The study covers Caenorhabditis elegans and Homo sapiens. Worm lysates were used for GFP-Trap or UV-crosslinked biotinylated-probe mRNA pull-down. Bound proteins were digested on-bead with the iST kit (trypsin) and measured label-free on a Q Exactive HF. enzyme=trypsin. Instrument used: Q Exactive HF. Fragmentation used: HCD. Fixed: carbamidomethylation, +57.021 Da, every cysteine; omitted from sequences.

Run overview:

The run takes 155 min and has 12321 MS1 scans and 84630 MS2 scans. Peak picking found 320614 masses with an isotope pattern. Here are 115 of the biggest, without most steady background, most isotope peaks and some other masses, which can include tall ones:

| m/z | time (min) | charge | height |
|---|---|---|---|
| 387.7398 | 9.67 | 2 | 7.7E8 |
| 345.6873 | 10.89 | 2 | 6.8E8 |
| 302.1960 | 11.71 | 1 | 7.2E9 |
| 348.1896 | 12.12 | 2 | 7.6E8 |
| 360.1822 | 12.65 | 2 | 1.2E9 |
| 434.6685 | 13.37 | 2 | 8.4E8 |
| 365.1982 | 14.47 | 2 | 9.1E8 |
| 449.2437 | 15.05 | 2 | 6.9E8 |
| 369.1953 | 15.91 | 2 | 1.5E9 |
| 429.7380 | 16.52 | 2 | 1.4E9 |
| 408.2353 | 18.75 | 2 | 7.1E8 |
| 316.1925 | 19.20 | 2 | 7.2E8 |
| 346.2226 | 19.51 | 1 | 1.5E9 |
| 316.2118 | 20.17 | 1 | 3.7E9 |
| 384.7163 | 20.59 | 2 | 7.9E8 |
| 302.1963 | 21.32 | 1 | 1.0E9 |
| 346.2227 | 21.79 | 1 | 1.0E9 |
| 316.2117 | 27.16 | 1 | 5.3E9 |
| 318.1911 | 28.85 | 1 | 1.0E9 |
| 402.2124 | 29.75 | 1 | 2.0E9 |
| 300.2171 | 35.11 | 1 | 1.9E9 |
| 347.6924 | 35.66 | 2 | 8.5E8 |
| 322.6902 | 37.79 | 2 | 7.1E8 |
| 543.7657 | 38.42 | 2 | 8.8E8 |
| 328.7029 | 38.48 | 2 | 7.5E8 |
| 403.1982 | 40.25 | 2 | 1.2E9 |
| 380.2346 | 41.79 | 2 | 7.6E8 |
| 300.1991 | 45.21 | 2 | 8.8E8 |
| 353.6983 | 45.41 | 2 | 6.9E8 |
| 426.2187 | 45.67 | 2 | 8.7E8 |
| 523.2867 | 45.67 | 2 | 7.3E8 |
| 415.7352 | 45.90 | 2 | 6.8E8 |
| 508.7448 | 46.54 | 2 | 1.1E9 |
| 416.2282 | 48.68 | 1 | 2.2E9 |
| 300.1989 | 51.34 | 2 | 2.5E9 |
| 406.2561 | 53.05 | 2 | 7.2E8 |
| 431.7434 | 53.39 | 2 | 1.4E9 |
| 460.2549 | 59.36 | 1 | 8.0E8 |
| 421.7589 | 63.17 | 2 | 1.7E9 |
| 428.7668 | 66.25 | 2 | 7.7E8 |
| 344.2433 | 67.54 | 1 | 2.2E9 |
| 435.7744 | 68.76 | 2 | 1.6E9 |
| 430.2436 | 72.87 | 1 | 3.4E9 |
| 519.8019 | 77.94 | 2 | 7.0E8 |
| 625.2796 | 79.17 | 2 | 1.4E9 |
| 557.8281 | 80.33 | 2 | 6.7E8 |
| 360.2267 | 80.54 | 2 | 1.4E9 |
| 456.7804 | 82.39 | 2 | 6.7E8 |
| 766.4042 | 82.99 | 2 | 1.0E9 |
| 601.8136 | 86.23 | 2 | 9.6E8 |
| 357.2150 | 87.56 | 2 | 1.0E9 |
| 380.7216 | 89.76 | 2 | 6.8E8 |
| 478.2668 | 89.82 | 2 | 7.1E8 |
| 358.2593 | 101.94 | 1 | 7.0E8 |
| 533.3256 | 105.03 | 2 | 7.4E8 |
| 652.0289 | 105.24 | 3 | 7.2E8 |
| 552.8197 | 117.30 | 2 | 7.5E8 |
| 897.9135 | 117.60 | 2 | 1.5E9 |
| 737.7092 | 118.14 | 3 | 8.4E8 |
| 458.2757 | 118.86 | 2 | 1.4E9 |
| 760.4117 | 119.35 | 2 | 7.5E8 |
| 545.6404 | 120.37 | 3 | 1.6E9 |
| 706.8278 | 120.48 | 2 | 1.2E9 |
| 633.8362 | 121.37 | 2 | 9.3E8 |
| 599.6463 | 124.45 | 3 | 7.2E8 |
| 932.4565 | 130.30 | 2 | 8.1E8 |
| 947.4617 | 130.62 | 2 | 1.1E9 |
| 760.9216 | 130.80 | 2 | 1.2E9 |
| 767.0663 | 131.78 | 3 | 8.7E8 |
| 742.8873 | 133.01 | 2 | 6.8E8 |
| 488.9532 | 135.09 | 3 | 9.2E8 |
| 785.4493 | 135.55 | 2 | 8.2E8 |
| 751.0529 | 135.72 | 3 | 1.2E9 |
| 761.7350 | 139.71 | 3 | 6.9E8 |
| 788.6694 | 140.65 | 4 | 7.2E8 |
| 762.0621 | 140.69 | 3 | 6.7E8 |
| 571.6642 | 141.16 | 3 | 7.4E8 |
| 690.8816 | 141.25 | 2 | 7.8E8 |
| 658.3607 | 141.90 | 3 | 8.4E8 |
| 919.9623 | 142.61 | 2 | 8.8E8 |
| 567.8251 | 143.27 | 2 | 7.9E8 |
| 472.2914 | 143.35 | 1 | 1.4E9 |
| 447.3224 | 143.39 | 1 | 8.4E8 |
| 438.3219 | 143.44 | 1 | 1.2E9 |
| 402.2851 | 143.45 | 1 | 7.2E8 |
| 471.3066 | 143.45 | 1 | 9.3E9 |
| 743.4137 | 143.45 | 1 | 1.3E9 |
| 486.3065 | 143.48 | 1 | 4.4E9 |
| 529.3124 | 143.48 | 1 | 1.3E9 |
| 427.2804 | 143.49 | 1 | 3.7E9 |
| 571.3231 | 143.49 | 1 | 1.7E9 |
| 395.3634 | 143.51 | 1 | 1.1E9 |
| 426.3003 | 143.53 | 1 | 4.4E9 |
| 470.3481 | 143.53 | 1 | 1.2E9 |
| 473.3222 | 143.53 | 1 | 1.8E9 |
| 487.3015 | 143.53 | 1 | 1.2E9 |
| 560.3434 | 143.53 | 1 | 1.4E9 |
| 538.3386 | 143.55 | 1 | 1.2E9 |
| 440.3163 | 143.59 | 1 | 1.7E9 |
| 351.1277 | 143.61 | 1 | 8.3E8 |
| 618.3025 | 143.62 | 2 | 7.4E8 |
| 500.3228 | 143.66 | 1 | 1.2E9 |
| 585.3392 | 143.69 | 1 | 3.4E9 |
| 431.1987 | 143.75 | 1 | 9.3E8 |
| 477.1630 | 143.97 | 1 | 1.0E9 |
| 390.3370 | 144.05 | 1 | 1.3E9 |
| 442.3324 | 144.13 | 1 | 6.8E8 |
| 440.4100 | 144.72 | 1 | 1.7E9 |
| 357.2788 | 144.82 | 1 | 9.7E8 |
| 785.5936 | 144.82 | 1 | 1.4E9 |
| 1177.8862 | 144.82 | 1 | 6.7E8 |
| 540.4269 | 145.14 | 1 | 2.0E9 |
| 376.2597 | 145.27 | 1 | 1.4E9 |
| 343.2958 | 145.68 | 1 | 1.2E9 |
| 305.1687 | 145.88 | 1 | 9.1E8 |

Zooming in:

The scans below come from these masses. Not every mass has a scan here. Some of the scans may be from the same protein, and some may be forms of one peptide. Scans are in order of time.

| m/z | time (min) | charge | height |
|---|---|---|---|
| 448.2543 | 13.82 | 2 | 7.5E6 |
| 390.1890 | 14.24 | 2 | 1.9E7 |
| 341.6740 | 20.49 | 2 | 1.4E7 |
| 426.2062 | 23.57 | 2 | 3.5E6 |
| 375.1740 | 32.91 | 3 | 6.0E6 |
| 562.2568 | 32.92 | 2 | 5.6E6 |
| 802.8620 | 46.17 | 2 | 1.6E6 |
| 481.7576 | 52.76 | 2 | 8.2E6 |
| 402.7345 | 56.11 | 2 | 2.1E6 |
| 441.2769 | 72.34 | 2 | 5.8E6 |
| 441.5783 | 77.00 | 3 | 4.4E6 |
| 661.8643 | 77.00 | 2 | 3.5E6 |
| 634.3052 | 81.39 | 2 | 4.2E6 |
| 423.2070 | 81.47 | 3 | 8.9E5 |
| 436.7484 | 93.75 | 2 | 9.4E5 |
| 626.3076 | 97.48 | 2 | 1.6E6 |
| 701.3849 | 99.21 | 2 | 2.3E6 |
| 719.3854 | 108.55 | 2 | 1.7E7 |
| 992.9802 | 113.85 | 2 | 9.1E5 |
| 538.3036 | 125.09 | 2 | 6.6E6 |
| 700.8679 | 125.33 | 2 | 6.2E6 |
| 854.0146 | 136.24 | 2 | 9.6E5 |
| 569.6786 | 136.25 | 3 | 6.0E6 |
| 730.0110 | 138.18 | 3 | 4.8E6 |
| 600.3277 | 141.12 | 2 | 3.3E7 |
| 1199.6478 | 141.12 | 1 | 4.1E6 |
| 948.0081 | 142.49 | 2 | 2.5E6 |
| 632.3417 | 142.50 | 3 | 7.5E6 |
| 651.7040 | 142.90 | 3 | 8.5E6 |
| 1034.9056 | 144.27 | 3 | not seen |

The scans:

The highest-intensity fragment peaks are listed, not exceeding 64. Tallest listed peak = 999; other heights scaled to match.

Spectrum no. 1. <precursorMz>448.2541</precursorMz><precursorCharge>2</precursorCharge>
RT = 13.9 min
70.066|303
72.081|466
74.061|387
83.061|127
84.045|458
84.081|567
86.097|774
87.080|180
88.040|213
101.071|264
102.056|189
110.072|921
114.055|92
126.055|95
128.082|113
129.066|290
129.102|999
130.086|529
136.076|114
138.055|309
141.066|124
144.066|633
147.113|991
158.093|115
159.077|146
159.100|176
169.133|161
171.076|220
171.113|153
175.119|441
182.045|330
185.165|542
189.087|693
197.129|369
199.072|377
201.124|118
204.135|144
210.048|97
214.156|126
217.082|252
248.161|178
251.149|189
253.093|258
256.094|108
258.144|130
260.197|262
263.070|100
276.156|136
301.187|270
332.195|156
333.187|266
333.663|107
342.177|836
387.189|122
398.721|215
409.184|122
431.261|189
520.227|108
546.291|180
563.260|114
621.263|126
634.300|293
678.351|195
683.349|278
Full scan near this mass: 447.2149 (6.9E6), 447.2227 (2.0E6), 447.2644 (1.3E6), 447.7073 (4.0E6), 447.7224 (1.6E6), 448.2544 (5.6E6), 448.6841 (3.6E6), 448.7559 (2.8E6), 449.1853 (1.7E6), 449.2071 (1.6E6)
Candidate peptides:
#1 VLHDVGQK (0.99)
Interpreted peaks:
y1 +K: 147.113
y3 +GQ: 332.195
y4 +V: 431.261
y5 +D: 546.291
y6 +H: 683.349
y6(2+): 342.177
y7(2+) +L: 398.721
y1-H2O: 129.102
y1-NH3: 130.086
y2-NH3: 258.144
y6-NH3(2+): 333.663
a2: 185.165
internal HDVG: 409.184
imm. V: 72.081
imm. Q-NH3: 84.045
imm. K-NH3: 84.081
imm. L/I: 86.097
imm. D: 88.040
imm. Q: 101.071
imm. H: 110.072

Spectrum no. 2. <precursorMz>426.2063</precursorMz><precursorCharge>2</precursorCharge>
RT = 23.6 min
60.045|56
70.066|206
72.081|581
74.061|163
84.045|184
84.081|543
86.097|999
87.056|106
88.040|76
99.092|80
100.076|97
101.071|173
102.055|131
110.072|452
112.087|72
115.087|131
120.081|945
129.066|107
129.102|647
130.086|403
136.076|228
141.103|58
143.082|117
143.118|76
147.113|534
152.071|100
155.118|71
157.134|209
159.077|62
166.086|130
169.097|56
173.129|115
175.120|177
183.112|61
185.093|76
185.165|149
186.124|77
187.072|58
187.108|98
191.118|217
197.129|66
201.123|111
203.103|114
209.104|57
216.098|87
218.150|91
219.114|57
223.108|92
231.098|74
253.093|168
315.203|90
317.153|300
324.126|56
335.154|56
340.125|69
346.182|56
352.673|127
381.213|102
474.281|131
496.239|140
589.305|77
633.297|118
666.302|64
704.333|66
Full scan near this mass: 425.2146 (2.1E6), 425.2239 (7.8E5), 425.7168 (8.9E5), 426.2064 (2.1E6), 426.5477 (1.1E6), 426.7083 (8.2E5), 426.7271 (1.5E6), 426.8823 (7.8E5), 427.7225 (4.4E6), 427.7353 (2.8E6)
Candidate peptides:
#1 FAHDSFK (0.95)
Interpreted peaks:
y1 +K: 147.113
y3 +SF: 381.213
y4 +D: 496.239
y5 +H: 633.297
y5(2+): 317.153
y6 +A: 704.333
y6(2+): 352.673
b2 +FA: 219.114
y1-H2O: 129.102
y1-NH3: 130.086
a2: 191.118
internal HDS: 340.125
imm. S: 60.045
imm. K-NH3: 84.081
imm. D: 88.040
imm. H: 110.072
imm. F: 120.081

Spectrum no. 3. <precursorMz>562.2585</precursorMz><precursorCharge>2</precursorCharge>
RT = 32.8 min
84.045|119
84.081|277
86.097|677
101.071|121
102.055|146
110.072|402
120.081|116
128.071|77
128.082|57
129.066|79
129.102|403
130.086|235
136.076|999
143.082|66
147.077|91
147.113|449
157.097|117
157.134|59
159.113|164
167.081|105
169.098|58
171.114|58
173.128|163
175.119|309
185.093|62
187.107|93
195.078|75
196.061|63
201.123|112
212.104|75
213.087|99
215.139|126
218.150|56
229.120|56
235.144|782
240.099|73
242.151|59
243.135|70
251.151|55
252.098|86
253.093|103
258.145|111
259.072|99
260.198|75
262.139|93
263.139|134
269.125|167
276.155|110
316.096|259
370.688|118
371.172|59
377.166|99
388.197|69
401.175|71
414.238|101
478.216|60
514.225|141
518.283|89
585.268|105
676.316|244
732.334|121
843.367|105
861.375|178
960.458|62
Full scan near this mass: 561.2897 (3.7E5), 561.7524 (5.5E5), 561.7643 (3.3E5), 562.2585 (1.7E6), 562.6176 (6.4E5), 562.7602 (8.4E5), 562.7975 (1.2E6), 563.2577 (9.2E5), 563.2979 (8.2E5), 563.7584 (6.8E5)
Candidate peptides:
#1 YVEFAHDDK (0.99)
Interpreted peaks:
y1 +K: 147.113
y2 +D: 262.139
y3 +D: 377.166
y4 +H: 514.225
y5 +A: 585.268
y6 +F: 732.334
y7 +E: 861.375
y8 +V: 960.458
b2 +YV: 263.139
y1-H2O: 129.102
y1-NH3: 130.086
y7-H2O: 843.367
a2: 235.144
imm. E-H2O: 84.045
imm. K-NH3: 84.081
imm. E: 102.055
imm. H: 110.072
imm. F: 120.081
imm. Y: 136.076

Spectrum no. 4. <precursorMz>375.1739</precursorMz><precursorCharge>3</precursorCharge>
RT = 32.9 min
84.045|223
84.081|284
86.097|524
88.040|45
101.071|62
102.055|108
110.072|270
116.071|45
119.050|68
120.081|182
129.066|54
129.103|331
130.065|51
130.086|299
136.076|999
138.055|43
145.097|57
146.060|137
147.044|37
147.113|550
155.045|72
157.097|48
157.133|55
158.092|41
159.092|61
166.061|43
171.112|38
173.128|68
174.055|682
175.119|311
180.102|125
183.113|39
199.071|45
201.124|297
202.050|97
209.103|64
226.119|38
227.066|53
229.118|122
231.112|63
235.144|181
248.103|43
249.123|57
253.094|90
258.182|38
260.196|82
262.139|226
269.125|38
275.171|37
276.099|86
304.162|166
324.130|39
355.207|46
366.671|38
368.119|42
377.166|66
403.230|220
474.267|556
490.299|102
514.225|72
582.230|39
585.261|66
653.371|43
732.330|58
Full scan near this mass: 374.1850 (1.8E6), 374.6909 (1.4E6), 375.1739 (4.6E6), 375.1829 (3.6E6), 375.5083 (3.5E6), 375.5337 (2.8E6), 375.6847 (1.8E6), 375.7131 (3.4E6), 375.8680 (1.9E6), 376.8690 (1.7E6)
Same neutral mass as scan 3, in a different charge state and at about the same time. The peaks in common include scan 3's y1, y2, y3, y4, y5 and y6.
Candidate peptides:
#1 YVEFAHDDK (0.99)
Interpreted peaks:
y1 +K: 147.113
y2 +D: 262.139
y3 +D: 377.166
y4 +H: 514.225
y5 +A: 585.261
y6 +F: 732.330
y6(2+): 366.671
y1-H2O: 129.103
y1-NH3: 130.086
a2: 235.144
internal AHD: 324.130
internal HDD: 368.119
imm. E-H2O: 84.045
imm. K-NH3: 84.081
imm. D: 88.040
imm. E: 102.055
imm. H: 110.072
imm. F: 120.081
imm. Y: 136.076

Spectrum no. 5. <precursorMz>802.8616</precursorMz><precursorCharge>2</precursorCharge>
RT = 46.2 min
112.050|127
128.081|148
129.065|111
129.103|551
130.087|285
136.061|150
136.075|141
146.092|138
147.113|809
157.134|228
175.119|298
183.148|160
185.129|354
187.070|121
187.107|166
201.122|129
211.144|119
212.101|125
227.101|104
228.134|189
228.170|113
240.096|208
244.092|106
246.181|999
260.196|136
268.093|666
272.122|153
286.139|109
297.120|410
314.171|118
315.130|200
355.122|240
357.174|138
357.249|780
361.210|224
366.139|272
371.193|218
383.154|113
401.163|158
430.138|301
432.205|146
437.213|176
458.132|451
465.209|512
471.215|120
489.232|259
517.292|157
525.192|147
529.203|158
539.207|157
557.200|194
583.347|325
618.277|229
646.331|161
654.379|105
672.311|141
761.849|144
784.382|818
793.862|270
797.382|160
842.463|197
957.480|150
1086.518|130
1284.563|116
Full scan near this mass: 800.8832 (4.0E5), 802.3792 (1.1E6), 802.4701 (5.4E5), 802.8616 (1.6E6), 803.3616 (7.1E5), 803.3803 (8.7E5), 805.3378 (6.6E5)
Candidate peptides:
#1 QQDM(ox)EDSTAPEPLK (0.99)
Interpreted peaks:
y1 +K: 147.113
y2 +L: 260.196
y3 +P: 357.249
y5 +PE: 583.347
y6 +A: 654.379
y8 +ST: 842.463
y9 +D: 957.480
y10 +E: 1086.518
y1-H2O: 129.103
y1-NH3: 130.087
b2-NH3: 240.096
b3-NH3: 355.122
parent-H2O(2+): 793.862
internal STAP: 357.174

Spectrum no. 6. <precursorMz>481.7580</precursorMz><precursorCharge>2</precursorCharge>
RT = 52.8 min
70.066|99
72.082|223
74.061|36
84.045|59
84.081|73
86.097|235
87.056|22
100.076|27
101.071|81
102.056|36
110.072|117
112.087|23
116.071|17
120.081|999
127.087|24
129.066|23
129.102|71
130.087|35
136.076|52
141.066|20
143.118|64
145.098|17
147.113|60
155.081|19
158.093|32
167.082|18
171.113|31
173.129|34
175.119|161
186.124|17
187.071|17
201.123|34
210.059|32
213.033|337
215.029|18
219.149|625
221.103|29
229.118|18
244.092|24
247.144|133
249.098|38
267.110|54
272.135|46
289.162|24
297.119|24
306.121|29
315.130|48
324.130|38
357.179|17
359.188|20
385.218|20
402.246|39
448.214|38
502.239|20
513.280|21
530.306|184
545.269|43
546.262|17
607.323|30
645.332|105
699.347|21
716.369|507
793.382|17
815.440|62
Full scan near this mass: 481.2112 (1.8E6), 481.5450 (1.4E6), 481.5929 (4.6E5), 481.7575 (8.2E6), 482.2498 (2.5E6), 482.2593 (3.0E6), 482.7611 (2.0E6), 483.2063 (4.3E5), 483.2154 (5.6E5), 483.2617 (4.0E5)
Candidate peptides:
#1 FVADQLNR (0.99)
Interpreted peaks:
y1 +R: 175.119
y2 +N: 289.162
y3 +L: 402.246
y4 +Q: 530.306
y5 +D: 645.332
y6 +A: 716.369
y7 +V: 815.440
b2 +FV: 247.144
y1-NH3: 158.093
y2-NH3: 272.135
y3-NH3: 385.218
y4-NH3: 513.280
y6-NH3: 699.347
a2: 219.149
internal VA-CO: 143.118
internal VA: 171.113
internal AD: 187.071
internal DQ: 244.092
internal ADQ: 315.130
internal DQL: 357.179
imm. V: 72.082
imm. Q-NH3: 84.045
imm. L/I: 86.097
imm. N: 87.056
imm. Q: 101.071
imm. R-NH3: 112.087
imm. F: 120.081

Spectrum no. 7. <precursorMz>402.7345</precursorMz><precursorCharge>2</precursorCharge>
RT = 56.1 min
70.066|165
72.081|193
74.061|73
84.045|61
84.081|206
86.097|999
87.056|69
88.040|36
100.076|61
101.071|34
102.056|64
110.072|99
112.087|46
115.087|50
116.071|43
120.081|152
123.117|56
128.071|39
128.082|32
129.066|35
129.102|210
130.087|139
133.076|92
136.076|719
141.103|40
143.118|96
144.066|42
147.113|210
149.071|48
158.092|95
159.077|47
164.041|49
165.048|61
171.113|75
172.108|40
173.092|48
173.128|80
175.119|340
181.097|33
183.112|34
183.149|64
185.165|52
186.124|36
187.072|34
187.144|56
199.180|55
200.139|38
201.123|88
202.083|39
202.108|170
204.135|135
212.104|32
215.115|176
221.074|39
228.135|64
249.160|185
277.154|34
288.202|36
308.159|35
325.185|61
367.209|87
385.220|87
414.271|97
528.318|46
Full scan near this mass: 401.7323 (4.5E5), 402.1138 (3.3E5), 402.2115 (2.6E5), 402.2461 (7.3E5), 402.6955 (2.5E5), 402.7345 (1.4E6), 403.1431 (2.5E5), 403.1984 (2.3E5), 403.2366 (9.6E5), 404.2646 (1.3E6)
Candidate peptides:
#1 YLNPIGK (0.90)
Interpreted peaks:
y1 +K: 147.113
y2 +G: 204.135
y4 +PI: 414.271
y5 +N: 528.318
b2 +YL: 277.154
y1-H2O: 129.102
y1-NH3: 130.087
y2-H2O: 186.124
a2: 249.160
internal IG-CO: 143.118
internal IG: 171.113
internal LN-CO: 200.139
internal NP: 212.104
internal LN: 228.135
internal LNP: 325.185
imm. P: 70.066
imm. K-NH3: 84.081
imm. L/I: 86.097
imm. N: 87.056
imm. Y: 136.076

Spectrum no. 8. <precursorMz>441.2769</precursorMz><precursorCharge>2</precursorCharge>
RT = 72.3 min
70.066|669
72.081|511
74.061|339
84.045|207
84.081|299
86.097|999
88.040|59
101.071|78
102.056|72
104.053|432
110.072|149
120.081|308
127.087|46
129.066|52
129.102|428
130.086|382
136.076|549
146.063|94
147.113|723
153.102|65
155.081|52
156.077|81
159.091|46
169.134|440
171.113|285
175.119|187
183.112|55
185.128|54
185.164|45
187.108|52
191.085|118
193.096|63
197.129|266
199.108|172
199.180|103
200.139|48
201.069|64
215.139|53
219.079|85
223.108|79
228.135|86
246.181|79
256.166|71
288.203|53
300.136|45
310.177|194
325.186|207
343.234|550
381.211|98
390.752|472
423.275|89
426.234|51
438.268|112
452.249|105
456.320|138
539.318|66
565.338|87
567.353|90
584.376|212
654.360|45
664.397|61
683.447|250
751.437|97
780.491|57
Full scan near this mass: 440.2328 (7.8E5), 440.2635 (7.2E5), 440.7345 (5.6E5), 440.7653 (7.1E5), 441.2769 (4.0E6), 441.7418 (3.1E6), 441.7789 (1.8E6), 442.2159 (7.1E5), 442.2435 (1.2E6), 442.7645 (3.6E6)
Candidate peptides:
#1 TPVQLPVK (0.99)
Interpreted peaks:
y1 +K: 147.113
y2 +V: 246.181
y3 +P: 343.234
y4 +L: 456.320
y5 +Q: 584.376
y6 +V: 683.447
y7 +P: 780.491
y7(2+): 390.752
b2 +TP: 199.108
b4 +VQ: 426.234
b5 +L: 539.318
y1-H2O: 129.102
y1-NH3: 130.086
y5-NH3: 567.353
a1: 74.061
a2: 171.113
internal PV-CO: 169.134
internal PV: 197.129
internal VQ-CO: 200.139
internal VQ: 228.135
internal PVQ: 325.186
internal PVQL: 438.268
imm. P: 70.066
imm. V: 72.081
imm. Q-NH3: 84.045
imm. K-NH3: 84.081
imm. L/I: 86.097
imm. Q: 101.071
Looks chimeric with: MSVLAAYK (2+, m/z 441.74): b2 219.079, y2 310.177, y3 381.211, y4 452.249, y5 565.338, y7 751.437

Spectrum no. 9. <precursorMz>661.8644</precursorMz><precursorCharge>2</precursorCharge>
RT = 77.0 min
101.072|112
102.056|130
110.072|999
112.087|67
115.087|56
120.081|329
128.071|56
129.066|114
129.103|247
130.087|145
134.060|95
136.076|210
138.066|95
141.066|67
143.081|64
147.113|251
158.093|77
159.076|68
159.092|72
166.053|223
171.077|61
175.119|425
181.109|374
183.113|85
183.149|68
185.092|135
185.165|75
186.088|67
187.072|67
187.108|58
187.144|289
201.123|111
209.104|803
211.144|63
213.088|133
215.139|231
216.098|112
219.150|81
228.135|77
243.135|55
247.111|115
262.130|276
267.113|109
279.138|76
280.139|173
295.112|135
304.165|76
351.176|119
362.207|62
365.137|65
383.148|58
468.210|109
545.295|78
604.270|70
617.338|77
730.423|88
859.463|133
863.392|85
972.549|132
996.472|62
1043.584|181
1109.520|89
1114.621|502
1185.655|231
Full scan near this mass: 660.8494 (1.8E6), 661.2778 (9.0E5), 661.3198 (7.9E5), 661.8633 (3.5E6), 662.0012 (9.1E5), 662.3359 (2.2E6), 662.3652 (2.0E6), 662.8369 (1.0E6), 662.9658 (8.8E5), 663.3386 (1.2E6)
Candidate peptides:
#1 HAAALELNISGAR (0.99)
Interpreted peaks:
y1 +R: 175.119
y6: 617.338
y7 +L: 730.423
y8 +E: 859.463
y9 +L: 972.549
y10 +A: 1043.584
y11 +A: 1114.621
y12 +A: 1185.655
b2 +HA: 209.104
b3 +A: 280.139
b4 +A: 351.176
y1-NH3: 158.093
b3-H2O: 262.130
a2: 181.109
internal GA-CO: 101.072
internal AA-CO: 115.087
internal GA: 129.066
internal AA: 143.081
internal IS-H2O: 183.113
internal IS: 201.123
internal LE-CO: 215.139
internal SGA: 216.098
internal LN: 228.135
internal LE: 243.135
imm. E: 102.056
imm. H: 110.072
imm. R-NH3: 112.087

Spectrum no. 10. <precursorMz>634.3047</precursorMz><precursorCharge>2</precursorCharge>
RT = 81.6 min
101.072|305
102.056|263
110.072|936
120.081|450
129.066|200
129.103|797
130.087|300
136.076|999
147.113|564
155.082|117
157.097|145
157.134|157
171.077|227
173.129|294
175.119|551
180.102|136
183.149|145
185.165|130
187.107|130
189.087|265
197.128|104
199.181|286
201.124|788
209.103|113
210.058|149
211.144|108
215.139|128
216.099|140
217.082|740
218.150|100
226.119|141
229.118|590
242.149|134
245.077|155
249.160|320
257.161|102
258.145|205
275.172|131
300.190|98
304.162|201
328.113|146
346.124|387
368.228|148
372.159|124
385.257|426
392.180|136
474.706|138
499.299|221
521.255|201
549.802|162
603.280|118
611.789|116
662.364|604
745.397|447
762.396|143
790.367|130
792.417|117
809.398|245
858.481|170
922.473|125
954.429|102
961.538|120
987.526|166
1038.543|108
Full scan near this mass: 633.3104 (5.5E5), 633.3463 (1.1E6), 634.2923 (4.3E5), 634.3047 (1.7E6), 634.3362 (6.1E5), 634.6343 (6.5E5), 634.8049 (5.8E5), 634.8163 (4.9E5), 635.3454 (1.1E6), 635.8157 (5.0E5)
Candidate peptides:
#1 TDELM(ox)YNPIR (0.99)
Interpreted peaks:
y1 +R: 175.119
y3 +PI: 385.257
y4 +N: 499.299
y5 +Y: 662.364
y6 +M(ox): 809.398
b2 +TD: 217.082
b3 +E: 346.124
y3-NH3: 368.228
y6-CH4SO: 745.397
y7-CH4SO: 858.481
y8-CH4SO: 987.526
b3-H2O: 328.113
a2: 189.087
imm. E: 102.056
imm. Y: 136.076

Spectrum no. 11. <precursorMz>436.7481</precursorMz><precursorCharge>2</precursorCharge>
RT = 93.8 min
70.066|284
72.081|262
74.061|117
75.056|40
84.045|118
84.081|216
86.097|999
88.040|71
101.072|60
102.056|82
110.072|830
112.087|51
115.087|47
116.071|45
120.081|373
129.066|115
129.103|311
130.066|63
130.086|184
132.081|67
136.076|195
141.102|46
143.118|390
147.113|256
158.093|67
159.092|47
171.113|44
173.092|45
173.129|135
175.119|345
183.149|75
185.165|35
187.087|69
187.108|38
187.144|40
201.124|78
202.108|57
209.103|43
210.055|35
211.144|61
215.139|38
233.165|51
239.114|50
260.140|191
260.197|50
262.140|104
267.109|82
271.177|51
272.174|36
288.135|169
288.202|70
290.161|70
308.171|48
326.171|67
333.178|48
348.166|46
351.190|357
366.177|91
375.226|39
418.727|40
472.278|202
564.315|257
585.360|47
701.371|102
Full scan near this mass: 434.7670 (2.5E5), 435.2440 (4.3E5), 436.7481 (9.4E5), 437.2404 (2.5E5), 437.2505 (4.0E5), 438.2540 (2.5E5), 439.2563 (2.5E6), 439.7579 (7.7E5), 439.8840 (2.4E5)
Candidate peptides:
#1 TWIPLDK (0.90)
Interpreted peaks:
y1 +K: 147.113
y2 +D: 262.140
y3 +L: 375.226
y4 +P: 472.278
y5 +I: 585.360
b2 +TW: 288.135
y1-H2O: 129.103
y1-NH3: 130.086
a1: 74.061
a2: 260.140
internal PLD: 326.171
imm. P: 70.066
imm. K-NH3: 84.081
imm. L/I: 86.097
imm. D: 88.040
imm. W: 159.092

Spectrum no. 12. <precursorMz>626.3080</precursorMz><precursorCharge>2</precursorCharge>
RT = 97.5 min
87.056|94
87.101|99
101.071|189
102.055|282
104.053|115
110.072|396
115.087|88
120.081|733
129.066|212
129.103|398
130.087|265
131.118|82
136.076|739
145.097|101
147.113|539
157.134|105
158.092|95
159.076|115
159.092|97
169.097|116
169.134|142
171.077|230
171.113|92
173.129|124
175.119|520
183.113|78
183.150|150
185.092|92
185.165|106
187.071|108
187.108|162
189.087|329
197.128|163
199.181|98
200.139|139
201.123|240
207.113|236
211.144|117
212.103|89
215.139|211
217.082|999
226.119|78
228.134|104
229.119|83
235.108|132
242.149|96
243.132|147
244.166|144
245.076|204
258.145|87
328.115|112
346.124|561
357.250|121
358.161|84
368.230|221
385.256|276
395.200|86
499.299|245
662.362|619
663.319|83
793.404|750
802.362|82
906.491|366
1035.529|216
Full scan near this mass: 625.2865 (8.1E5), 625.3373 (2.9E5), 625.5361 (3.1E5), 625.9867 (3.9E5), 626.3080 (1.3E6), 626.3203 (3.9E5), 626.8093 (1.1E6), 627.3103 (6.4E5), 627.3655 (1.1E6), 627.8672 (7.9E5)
Compared with scan 10, the neutral mass is about 15.99 Da lighter. Recurring here: that scan's b2, b3, y1, y3, y4 and y5. Shifted by that mass: scan 10's y6 to 793.404.
Candidate peptides:
#1 TDELMYNPIR (0.99)
Interpreted peaks:
y1 +R: 175.119
y3 +PI: 385.256
y4 +N: 499.299
y5 +Y: 662.362
y6 +M: 793.404
y7 +L: 906.491
y8 +E: 1035.529
b2 +TD: 217.082
b3 +E: 346.124
y1-NH3: 158.092
y3-NH3: 368.230
b3-H2O: 328.115
a2: 189.087
internal PI-CO: 183.150
internal PI: 211.144
internal NP: 212.103
internal EL-CO: 215.139
internal EL: 243.132
internal DE: 245.076
internal DEL: 358.161
imm. N: 87.056
imm. E: 102.055
imm. M: 104.053
imm. Y: 136.076

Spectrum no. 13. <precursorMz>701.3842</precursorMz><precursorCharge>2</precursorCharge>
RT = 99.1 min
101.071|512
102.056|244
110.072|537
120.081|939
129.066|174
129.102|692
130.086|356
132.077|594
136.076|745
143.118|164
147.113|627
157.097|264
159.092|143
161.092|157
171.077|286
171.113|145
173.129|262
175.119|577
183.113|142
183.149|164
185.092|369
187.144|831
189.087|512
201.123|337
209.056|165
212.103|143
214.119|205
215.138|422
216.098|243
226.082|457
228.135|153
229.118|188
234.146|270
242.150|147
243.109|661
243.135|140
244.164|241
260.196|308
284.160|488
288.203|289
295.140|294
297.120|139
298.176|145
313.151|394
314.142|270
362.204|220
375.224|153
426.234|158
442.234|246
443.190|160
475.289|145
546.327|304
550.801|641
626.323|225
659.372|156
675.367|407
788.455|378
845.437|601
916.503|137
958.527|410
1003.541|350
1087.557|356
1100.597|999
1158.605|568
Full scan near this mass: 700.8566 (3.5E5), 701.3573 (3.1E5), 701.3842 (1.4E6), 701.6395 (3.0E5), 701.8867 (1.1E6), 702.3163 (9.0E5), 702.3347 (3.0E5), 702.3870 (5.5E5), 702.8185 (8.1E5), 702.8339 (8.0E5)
Candidate peptides:
#1 TSIPSQIEALQSK (0.99)
Interpreted peaks:
y1 +K: 147.113
y2 +S: 234.146
y3 +Q: 362.204
y4 +L: 475.289
y5 +A: 546.327
y6 +E: 675.367
y7 +I: 788.455
y8 +Q: 916.503
y9 +S: 1003.541
y10 +P: 1100.597
y10(2+): 550.801
b2 +TS: 189.087
y1-H2O: 129.102
y1-NH3: 130.086
b2-H2O: 171.077
b3-H2O: 284.160
a2: 161.092
internal PSQ-H2O: 295.140
internal SIP: 298.176
internal PSQ: 313.151
internal IPSQ: 426.234
internal QIEA: 442.234
imm. Q: 101.071
imm. E: 102.056

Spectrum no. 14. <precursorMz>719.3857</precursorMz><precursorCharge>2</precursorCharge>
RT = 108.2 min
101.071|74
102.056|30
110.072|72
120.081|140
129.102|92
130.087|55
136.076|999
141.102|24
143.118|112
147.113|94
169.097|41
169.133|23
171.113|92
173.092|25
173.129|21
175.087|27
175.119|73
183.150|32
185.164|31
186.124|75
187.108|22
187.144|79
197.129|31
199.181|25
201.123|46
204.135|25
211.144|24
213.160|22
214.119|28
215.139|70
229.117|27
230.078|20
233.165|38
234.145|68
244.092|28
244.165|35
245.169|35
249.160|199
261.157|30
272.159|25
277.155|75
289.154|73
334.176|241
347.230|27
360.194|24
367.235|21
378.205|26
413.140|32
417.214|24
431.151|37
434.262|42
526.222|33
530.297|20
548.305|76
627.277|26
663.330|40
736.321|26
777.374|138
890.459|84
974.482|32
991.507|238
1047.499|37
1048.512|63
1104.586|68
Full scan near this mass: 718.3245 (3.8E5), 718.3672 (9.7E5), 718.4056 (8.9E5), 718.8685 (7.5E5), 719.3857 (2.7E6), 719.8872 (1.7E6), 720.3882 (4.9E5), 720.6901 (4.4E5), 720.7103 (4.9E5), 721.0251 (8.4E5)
Candidate peptides:
#1 GLYITINDNSISK (0.99)
Interpreted peaks:
y1 +K: 147.113
y2 +S: 234.145
y3 +I: 347.230
y4 +S: 434.262
y6 +DN: 663.330
y7 +N: 777.374
y9 +TI: 991.507
y10 +I: 1104.586
b2 +GL: 171.113
b3 +Y: 334.176
b5 +IT: 548.305
b8 +IND: 890.459
y1-H2O: 129.102
y1-NH3: 130.087
y9-NH3: 974.482
b5-H2O: 530.297
a2: 143.118
internal SI-CO: 173.129
internal IT-CO: 187.144
internal IT-H2O: 197.129
internal SI: 201.123
internal IT: 215.139
internal ND: 230.078
internal LY-CO: 249.160
internal LY: 277.155
internal YIT-H2O: 360.194
internal YIT: 378.205
internal NDNS: 431.151
imm. Y: 136.076

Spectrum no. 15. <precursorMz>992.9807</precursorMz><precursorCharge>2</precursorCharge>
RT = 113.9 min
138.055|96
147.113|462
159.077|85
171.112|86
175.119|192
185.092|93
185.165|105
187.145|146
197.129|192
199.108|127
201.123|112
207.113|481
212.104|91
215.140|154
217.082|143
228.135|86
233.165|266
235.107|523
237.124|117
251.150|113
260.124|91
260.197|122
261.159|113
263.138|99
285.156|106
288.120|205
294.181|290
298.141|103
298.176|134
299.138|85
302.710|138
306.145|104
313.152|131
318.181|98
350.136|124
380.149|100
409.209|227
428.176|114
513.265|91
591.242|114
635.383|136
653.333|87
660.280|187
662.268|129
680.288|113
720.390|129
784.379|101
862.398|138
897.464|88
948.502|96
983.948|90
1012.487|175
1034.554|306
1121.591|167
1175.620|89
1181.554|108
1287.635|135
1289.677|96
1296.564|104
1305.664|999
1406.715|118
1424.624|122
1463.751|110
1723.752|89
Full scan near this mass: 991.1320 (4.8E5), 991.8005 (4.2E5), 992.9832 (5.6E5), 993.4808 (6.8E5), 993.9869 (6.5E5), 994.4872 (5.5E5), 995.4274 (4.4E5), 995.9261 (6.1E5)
Candidate peptides:
#1 AYADTGTPSSPSNTLIDFK (0.99)
Interpreted peaks:
y1 +K: 147.113
y2 +F: 294.181
y3 +D: 409.209
y5 +LI: 635.383
y9: 1034.554
y10 +S: 1121.591
y12 +PS: 1305.664
y12(2+): 653.333
y13 +T: 1406.715
y14 +G: 1463.751
b2 +AY: 235.107
b3 +A: 306.145
b7: 680.288
b7-H2O: 662.268
a2: 207.113
internal TG: 159.077
internal TP-CO: 171.112
internal PS: 185.092
internal TL-CO: 187.145
internal TL-H2O: 197.129
internal TP: 199.108
internal TL: 215.140
internal DT: 217.082
internal TGT: 260.124
internal ADT: 288.120
internal YAD: 350.136
internal PSNTL: 513.265

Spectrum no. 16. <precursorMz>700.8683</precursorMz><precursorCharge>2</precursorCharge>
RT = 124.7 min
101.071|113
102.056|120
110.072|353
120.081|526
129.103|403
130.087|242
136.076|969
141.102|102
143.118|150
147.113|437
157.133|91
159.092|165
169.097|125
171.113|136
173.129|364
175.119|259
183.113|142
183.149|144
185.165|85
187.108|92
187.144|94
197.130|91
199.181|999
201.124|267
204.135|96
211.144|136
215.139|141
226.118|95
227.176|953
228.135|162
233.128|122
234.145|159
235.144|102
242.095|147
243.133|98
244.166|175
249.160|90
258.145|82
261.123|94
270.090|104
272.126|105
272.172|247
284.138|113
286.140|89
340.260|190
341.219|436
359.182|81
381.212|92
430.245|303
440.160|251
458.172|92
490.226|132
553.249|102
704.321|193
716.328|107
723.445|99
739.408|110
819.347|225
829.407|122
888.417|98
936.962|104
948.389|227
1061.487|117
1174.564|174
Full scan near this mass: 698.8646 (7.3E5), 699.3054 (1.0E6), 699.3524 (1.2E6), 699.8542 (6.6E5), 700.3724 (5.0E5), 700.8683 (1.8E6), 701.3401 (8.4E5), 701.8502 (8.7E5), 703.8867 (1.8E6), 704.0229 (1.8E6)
Candidate peptides:
#1 IILIEN(deam)GGCPWK (0.99)
Interpreted peaks:
y1 +K: 147.113
y3 +PW: 430.245
y6 +GGC: 704.321
y7 +N(deam): 819.347
y8 +E: 948.389
y10 +LI: 1174.564
b2 +II: 227.176
b3 +L: 340.260
y1-H2O: 129.103
y1-NH3: 130.087
a2: 199.181
imm. E: 102.056
imm. W: 159.092

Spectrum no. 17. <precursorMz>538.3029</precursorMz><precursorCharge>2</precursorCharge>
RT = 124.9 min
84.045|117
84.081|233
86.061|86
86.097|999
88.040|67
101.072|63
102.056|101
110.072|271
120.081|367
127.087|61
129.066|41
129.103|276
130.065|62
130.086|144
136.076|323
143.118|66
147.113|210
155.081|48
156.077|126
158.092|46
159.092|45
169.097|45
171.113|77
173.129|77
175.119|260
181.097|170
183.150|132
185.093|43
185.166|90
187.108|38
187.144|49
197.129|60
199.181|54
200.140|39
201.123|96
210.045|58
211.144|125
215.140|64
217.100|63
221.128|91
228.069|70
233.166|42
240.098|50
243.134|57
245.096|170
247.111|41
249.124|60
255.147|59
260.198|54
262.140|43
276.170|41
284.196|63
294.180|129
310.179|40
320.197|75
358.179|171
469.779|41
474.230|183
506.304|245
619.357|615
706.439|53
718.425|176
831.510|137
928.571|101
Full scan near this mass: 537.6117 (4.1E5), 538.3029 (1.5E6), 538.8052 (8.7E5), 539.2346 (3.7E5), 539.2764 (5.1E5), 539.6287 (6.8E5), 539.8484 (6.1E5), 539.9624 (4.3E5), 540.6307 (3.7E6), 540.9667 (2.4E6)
Candidate peptides:
#1 M(ox)PLVPSFLR (0.99)
Interpreted peaks:
y1 +R: 175.119
y5: 619.357
y5(2+): 310.179
y6 +V: 718.425
y7 +L: 831.510
y8 +P: 928.571
b2 +M(ox)P: 245.096
b3 +L: 358.179
y1-NH3: 158.092
b2-CH4SO: 181.097
b3-CH4SO: 294.180
a2: 217.100
parent-CH4SO(2+): 506.304
imm. L/I: 86.097
imm. F: 120.081

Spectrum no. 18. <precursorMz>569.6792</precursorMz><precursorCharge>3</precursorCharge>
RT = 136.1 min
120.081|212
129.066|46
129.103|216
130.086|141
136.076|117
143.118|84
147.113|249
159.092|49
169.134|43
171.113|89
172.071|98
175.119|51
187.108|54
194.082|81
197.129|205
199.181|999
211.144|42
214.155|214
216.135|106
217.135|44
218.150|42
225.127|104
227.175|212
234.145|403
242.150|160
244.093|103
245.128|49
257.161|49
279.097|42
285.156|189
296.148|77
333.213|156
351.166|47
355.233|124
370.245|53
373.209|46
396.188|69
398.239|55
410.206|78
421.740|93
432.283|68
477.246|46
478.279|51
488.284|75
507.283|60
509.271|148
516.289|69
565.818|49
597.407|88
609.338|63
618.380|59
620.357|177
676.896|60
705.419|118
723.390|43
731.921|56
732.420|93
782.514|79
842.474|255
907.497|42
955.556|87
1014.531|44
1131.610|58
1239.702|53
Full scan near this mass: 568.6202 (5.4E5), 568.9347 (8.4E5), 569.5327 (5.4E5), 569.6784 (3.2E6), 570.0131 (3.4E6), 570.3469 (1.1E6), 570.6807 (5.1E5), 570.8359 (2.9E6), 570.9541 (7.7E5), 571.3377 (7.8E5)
Candidate peptides:
#1 LIQIGNLIHSSVVVSK (0.99)
Interpreted peaks:
y1 +K: 147.113
y2 +S: 234.145
y3 +V: 333.213
y4 +V: 432.283
y6 +SV: 618.380
y7 +S: 705.419
y8 +H: 842.474
y8(2+): 421.740
y9 +I: 955.556
y9(2+): 478.279
y12 +GNL: 1239.702
y12(2+): 620.357
y13(2+) +I: 676.896
b2 +LI: 227.175
b3 +Q: 355.233
y1-H2O: 129.103
y1-NH3: 130.086
y2-H2O: 216.135
y14-H2O(2+): 731.921
y14-NH3(2+): 732.420
a2: 199.181
internal IG-CO: 143.118
internal IG: 171.113
internal GN: 172.071
internal SV: 187.108
internal IQ-CO: 214.155
internal IQ: 242.150
internal IGN: 285.156
internal SSVV: 373.209
internal IGNL: 398.239

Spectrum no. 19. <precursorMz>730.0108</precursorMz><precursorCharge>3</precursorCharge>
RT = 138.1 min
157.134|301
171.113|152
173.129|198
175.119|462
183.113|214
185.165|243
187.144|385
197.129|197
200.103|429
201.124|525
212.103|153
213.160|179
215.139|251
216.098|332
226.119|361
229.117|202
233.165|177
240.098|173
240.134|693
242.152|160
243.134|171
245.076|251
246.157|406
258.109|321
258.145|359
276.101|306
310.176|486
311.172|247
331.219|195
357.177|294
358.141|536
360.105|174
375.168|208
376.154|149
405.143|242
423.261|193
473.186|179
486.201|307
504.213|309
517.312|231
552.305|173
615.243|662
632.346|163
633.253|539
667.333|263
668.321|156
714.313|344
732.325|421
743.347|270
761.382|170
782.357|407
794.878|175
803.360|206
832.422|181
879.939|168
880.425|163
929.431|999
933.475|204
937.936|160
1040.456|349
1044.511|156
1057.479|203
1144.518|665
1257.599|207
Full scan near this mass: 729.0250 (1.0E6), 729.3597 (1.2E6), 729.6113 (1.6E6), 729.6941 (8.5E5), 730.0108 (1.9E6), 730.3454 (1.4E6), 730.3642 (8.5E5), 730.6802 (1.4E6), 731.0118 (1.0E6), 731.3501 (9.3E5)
Candidate peptides:
#1 EVM(ox)QEVAQLSQFDDELYK (0.99)
Interpreted peaks:
y2 +YK: 310.176
y3 +L: 423.261
y4 +E: 552.305
y5 +D: 667.333
y6 +D: 782.357
y7 +F: 929.431
y8 +Q: 1057.479
y9 +S: 1144.518
y10 +L: 1257.599
b2 +EV: 229.117
b3 +M(ox): 376.154
b4 +Q: 504.213
b5 +E: 633.253
b6 +V: 732.325
b7 +A: 803.360
b9 +QL: 1044.511
y8-NH3: 1040.456
b3-H2O: 358.141
b4-H2O: 486.201
b5-H2O: 615.243
b6-CH4SO: 668.321
b6-H2O: 714.313
a2: 201.124
internal VA: 171.113
internal AQ: 200.103
internal EL-CO: 215.139
internal SQ: 216.098
internal QE-H2O: 240.098
internal QL: 242.152
internal EL: 243.134
internal DE: 245.076
internal QE: 258.109
internal M(ox)Q: 276.101
internal QEV: 357.177
internal DDE: 360.105
internal VM(ox)Q: 375.168
internal M(ox)QE: 405.143
internal DDEL: 473.186

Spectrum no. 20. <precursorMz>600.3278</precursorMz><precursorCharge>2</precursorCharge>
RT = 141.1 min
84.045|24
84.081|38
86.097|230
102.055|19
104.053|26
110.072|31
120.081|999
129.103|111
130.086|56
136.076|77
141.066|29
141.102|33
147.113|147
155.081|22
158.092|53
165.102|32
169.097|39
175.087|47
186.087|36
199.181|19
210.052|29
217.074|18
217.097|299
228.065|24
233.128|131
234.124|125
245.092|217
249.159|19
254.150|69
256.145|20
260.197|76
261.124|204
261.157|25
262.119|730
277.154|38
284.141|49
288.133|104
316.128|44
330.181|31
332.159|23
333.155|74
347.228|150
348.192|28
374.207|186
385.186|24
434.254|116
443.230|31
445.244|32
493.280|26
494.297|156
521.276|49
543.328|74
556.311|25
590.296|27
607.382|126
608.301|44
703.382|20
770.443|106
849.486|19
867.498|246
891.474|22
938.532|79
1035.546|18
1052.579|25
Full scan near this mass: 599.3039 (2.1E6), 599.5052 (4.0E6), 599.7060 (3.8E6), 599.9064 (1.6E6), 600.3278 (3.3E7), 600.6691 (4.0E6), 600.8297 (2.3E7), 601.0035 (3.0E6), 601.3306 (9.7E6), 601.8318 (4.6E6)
Candidate peptides:
#1 FNAPYLFSLK (0.99)
Interpreted peaks:
y1 +K: 147.113
y2 +L: 260.197
y3 +S: 347.228
y4 +F: 494.297
y5 +L: 607.382
y6 +Y: 770.443
y7 +P: 867.498
y7(2+): 434.254
y8 +A: 938.532
y9 +N: 1052.579
b2 +FN: 262.119
b3 +A: 333.155
y1-H2O: 129.103
y1-NH3: 130.086
y7-H2O: 849.486
b2-NH3: 245.092
b3-NH3: 316.128
a2: 234.124
internal AP-CO: 141.102
internal NA-CO: 158.092
internal AP: 169.097
internal NA: 186.087
internal PY-CO: 233.128
internal YL-CO: 249.159
internal PY: 261.124
internal YL: 277.154
internal LFS-H2O: 330.181
internal APY: 332.159
internal LFS: 348.192
internal PYL: 374.207
internal APYL: 445.244
internal PYLF: 521.276
imm. K-NH3: 84.081
imm. L/I: 86.097
imm. F: 120.081
imm. Y: 136.076

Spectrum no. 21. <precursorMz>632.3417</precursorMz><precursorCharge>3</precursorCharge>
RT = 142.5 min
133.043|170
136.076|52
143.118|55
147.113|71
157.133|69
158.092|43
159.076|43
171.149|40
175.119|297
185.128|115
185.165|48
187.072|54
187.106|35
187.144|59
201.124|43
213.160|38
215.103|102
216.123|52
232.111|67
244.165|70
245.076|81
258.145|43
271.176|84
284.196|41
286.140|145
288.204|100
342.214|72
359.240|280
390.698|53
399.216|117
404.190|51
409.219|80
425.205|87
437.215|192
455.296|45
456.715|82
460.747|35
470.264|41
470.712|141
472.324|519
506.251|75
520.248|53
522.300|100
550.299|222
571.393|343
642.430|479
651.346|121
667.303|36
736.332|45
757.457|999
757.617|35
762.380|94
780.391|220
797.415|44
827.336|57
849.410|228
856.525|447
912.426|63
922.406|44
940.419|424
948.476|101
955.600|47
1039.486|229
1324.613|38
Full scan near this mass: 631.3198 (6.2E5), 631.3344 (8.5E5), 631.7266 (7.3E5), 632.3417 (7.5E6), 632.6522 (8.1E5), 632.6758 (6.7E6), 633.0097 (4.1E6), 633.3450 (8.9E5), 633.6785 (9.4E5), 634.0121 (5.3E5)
Candidate peptides:
#1 LADHITECVVDAVLAIR (0.99)
Interpreted peaks:
y1 +R: 175.119
y2 +I: 288.204
y3 +A: 359.240
y4 +L: 472.324
y5 +V: 571.393
y6 +A: 642.430
y7 +D: 757.457
y8 +V: 856.525
y9 +V: 955.600
b2 +LA: 185.128
b4 +DH: 437.215
b5 +I: 550.299
b6 +T: 651.346
b7 +E: 780.391
b7(2+): 390.698
b8 +C: 940.419
b8(2+): 470.712
b9 +V: 1039.486
b9(2+): 520.248
b12 +VDA: 1324.613
y1-NH3: 158.092
y2-NH3: 271.176
y3-NH3: 342.214
y4-NH3: 455.296
b7-H2O: 762.380
b8-H2O: 922.406
a2: 157.133
a4: 409.219
a5: 522.300
a8: 912.426
internal AD-CO: 159.076
internal VL-CO: 185.165
internal AD: 187.072
internal VD-CO: 187.106
internal VL: 213.160
internal VD: 215.103
internal AVL: 284.196
internal VDA: 286.140
imm. C(cam): 133.043

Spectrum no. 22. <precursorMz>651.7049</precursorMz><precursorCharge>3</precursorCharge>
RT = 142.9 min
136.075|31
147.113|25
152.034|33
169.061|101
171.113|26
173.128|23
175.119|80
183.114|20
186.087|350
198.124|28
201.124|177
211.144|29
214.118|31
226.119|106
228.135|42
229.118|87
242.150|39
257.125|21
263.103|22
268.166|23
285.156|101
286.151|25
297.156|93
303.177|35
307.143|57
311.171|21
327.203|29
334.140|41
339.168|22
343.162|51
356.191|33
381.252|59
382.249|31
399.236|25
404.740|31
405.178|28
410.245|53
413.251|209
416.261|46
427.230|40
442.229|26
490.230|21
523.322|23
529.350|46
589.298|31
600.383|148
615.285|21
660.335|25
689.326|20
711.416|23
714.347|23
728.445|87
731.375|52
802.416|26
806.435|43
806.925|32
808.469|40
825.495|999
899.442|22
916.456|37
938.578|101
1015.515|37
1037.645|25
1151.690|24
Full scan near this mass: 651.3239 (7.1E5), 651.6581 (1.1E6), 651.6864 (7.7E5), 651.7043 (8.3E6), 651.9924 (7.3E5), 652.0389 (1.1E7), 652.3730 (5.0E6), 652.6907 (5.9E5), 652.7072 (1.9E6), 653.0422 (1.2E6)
Candidate peptides: unassigned

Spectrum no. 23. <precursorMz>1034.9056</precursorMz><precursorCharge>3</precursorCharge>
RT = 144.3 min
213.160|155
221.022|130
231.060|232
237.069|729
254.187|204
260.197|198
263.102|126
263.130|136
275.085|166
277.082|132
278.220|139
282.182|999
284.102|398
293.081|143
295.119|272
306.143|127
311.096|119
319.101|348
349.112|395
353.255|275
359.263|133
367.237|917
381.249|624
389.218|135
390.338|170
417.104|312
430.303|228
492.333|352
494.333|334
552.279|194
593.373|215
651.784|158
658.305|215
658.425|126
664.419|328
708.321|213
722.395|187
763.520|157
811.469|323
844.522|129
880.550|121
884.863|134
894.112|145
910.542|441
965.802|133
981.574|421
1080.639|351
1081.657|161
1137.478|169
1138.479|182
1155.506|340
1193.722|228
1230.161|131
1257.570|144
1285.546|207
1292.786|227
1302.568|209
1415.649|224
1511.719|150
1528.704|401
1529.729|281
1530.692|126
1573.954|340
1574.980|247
Candidate peptides: no reliable match

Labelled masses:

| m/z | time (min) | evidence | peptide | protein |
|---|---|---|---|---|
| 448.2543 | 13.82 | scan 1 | VLHDVGQK | dao-3 |
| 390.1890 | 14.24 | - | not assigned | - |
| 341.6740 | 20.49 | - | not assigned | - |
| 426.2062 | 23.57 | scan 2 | FAHDSFK | mrpl-28 |
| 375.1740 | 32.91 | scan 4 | YVEFAHDDK | cab-1 |
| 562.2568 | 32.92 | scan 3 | YVEFAHDDK | cab-1 |
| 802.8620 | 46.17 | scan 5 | QQDM(ox)EDSTAPEPLK | mrpl-28 |
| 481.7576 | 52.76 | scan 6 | FVADQLNR | sars-1 |
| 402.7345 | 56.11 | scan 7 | YLNPIGK | mrpl-28 |
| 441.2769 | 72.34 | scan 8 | TPVQLPVK | C17H12.2 |
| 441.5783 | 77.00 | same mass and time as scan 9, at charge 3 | HAAALELNISGAR | cct-6 |
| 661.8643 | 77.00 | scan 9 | HAAALELNISGAR | cct-6 |
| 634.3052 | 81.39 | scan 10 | TDELM(ox)YNPIR | gpx-5 |
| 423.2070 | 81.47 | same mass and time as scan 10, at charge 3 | TDELM(ox)YNPIR | gpx-5 |
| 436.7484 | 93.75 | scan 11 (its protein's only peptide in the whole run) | TWIPLDK | pbo-5 (rests on one peptide) |
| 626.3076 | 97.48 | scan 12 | TDELMYNPIR | gpx-5 |
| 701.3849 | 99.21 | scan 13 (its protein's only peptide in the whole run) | TSIPSQIEALQSK | dnc-3 (rests on one peptide) |
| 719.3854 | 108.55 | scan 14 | GLYITINDNSISK | men-1 |
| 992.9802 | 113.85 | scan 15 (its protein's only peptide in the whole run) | AYADTGTPSSPSNTLIDFK | CUB-like domain-containing protein (Q9TYY9) (rests on one peptide) |
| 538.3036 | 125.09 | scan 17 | M(ox)PLVPSFLR | imp-2 |
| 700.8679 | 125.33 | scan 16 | IILIEN(deam)GGCPWK | C27H6.8 |
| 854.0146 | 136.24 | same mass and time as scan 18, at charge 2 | LIQIGNLIHSSVVVSK | sars-1 |
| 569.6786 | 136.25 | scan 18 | LIQIGNLIHSSVVVSK | sars-1 |
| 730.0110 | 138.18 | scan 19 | EVM(ox)QEVAQLSQFDDELYK | sars-1 |
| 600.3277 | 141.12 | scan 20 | FNAPYLFSLK | imp-2 |
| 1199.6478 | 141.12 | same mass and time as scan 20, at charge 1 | FNAPYLFSLK | imp-2 |
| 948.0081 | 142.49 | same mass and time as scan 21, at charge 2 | LADHITECVVDAVLAIR | cct-6 |
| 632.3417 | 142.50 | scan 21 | LADHITECVVDAVLAIR | cct-6 |
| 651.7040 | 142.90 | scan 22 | not assigned | - |
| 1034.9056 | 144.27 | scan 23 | not assigned | - |

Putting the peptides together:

- Scans 2, 5 and 7: 3 peptides of Large ribosomal subunit protein bL28m (mrpl-28, O76606). These scans cover residues 73-79, 241-254 and 297-303 of its 310 residues.
- Scans 6, 18 and 19: 3 peptides of Probable serine--tRNA ligase, cytoplasmic (sars-1, Q18678). These scans cover residues 48-55, 133-148 and 232-249 of its 487 residues.
- Scans 9 and 21: 2 peptides of T-complex protein 1 subunit zeta (cct-6, P46550). These scans cover residues 16-28 and 164-180 of its 539 residues.
- Scans 17 and 20: 2 peptides of Intramembrane protease 2 (imp-2, P49049). These scans cover residues 200-218 of its 468 residues.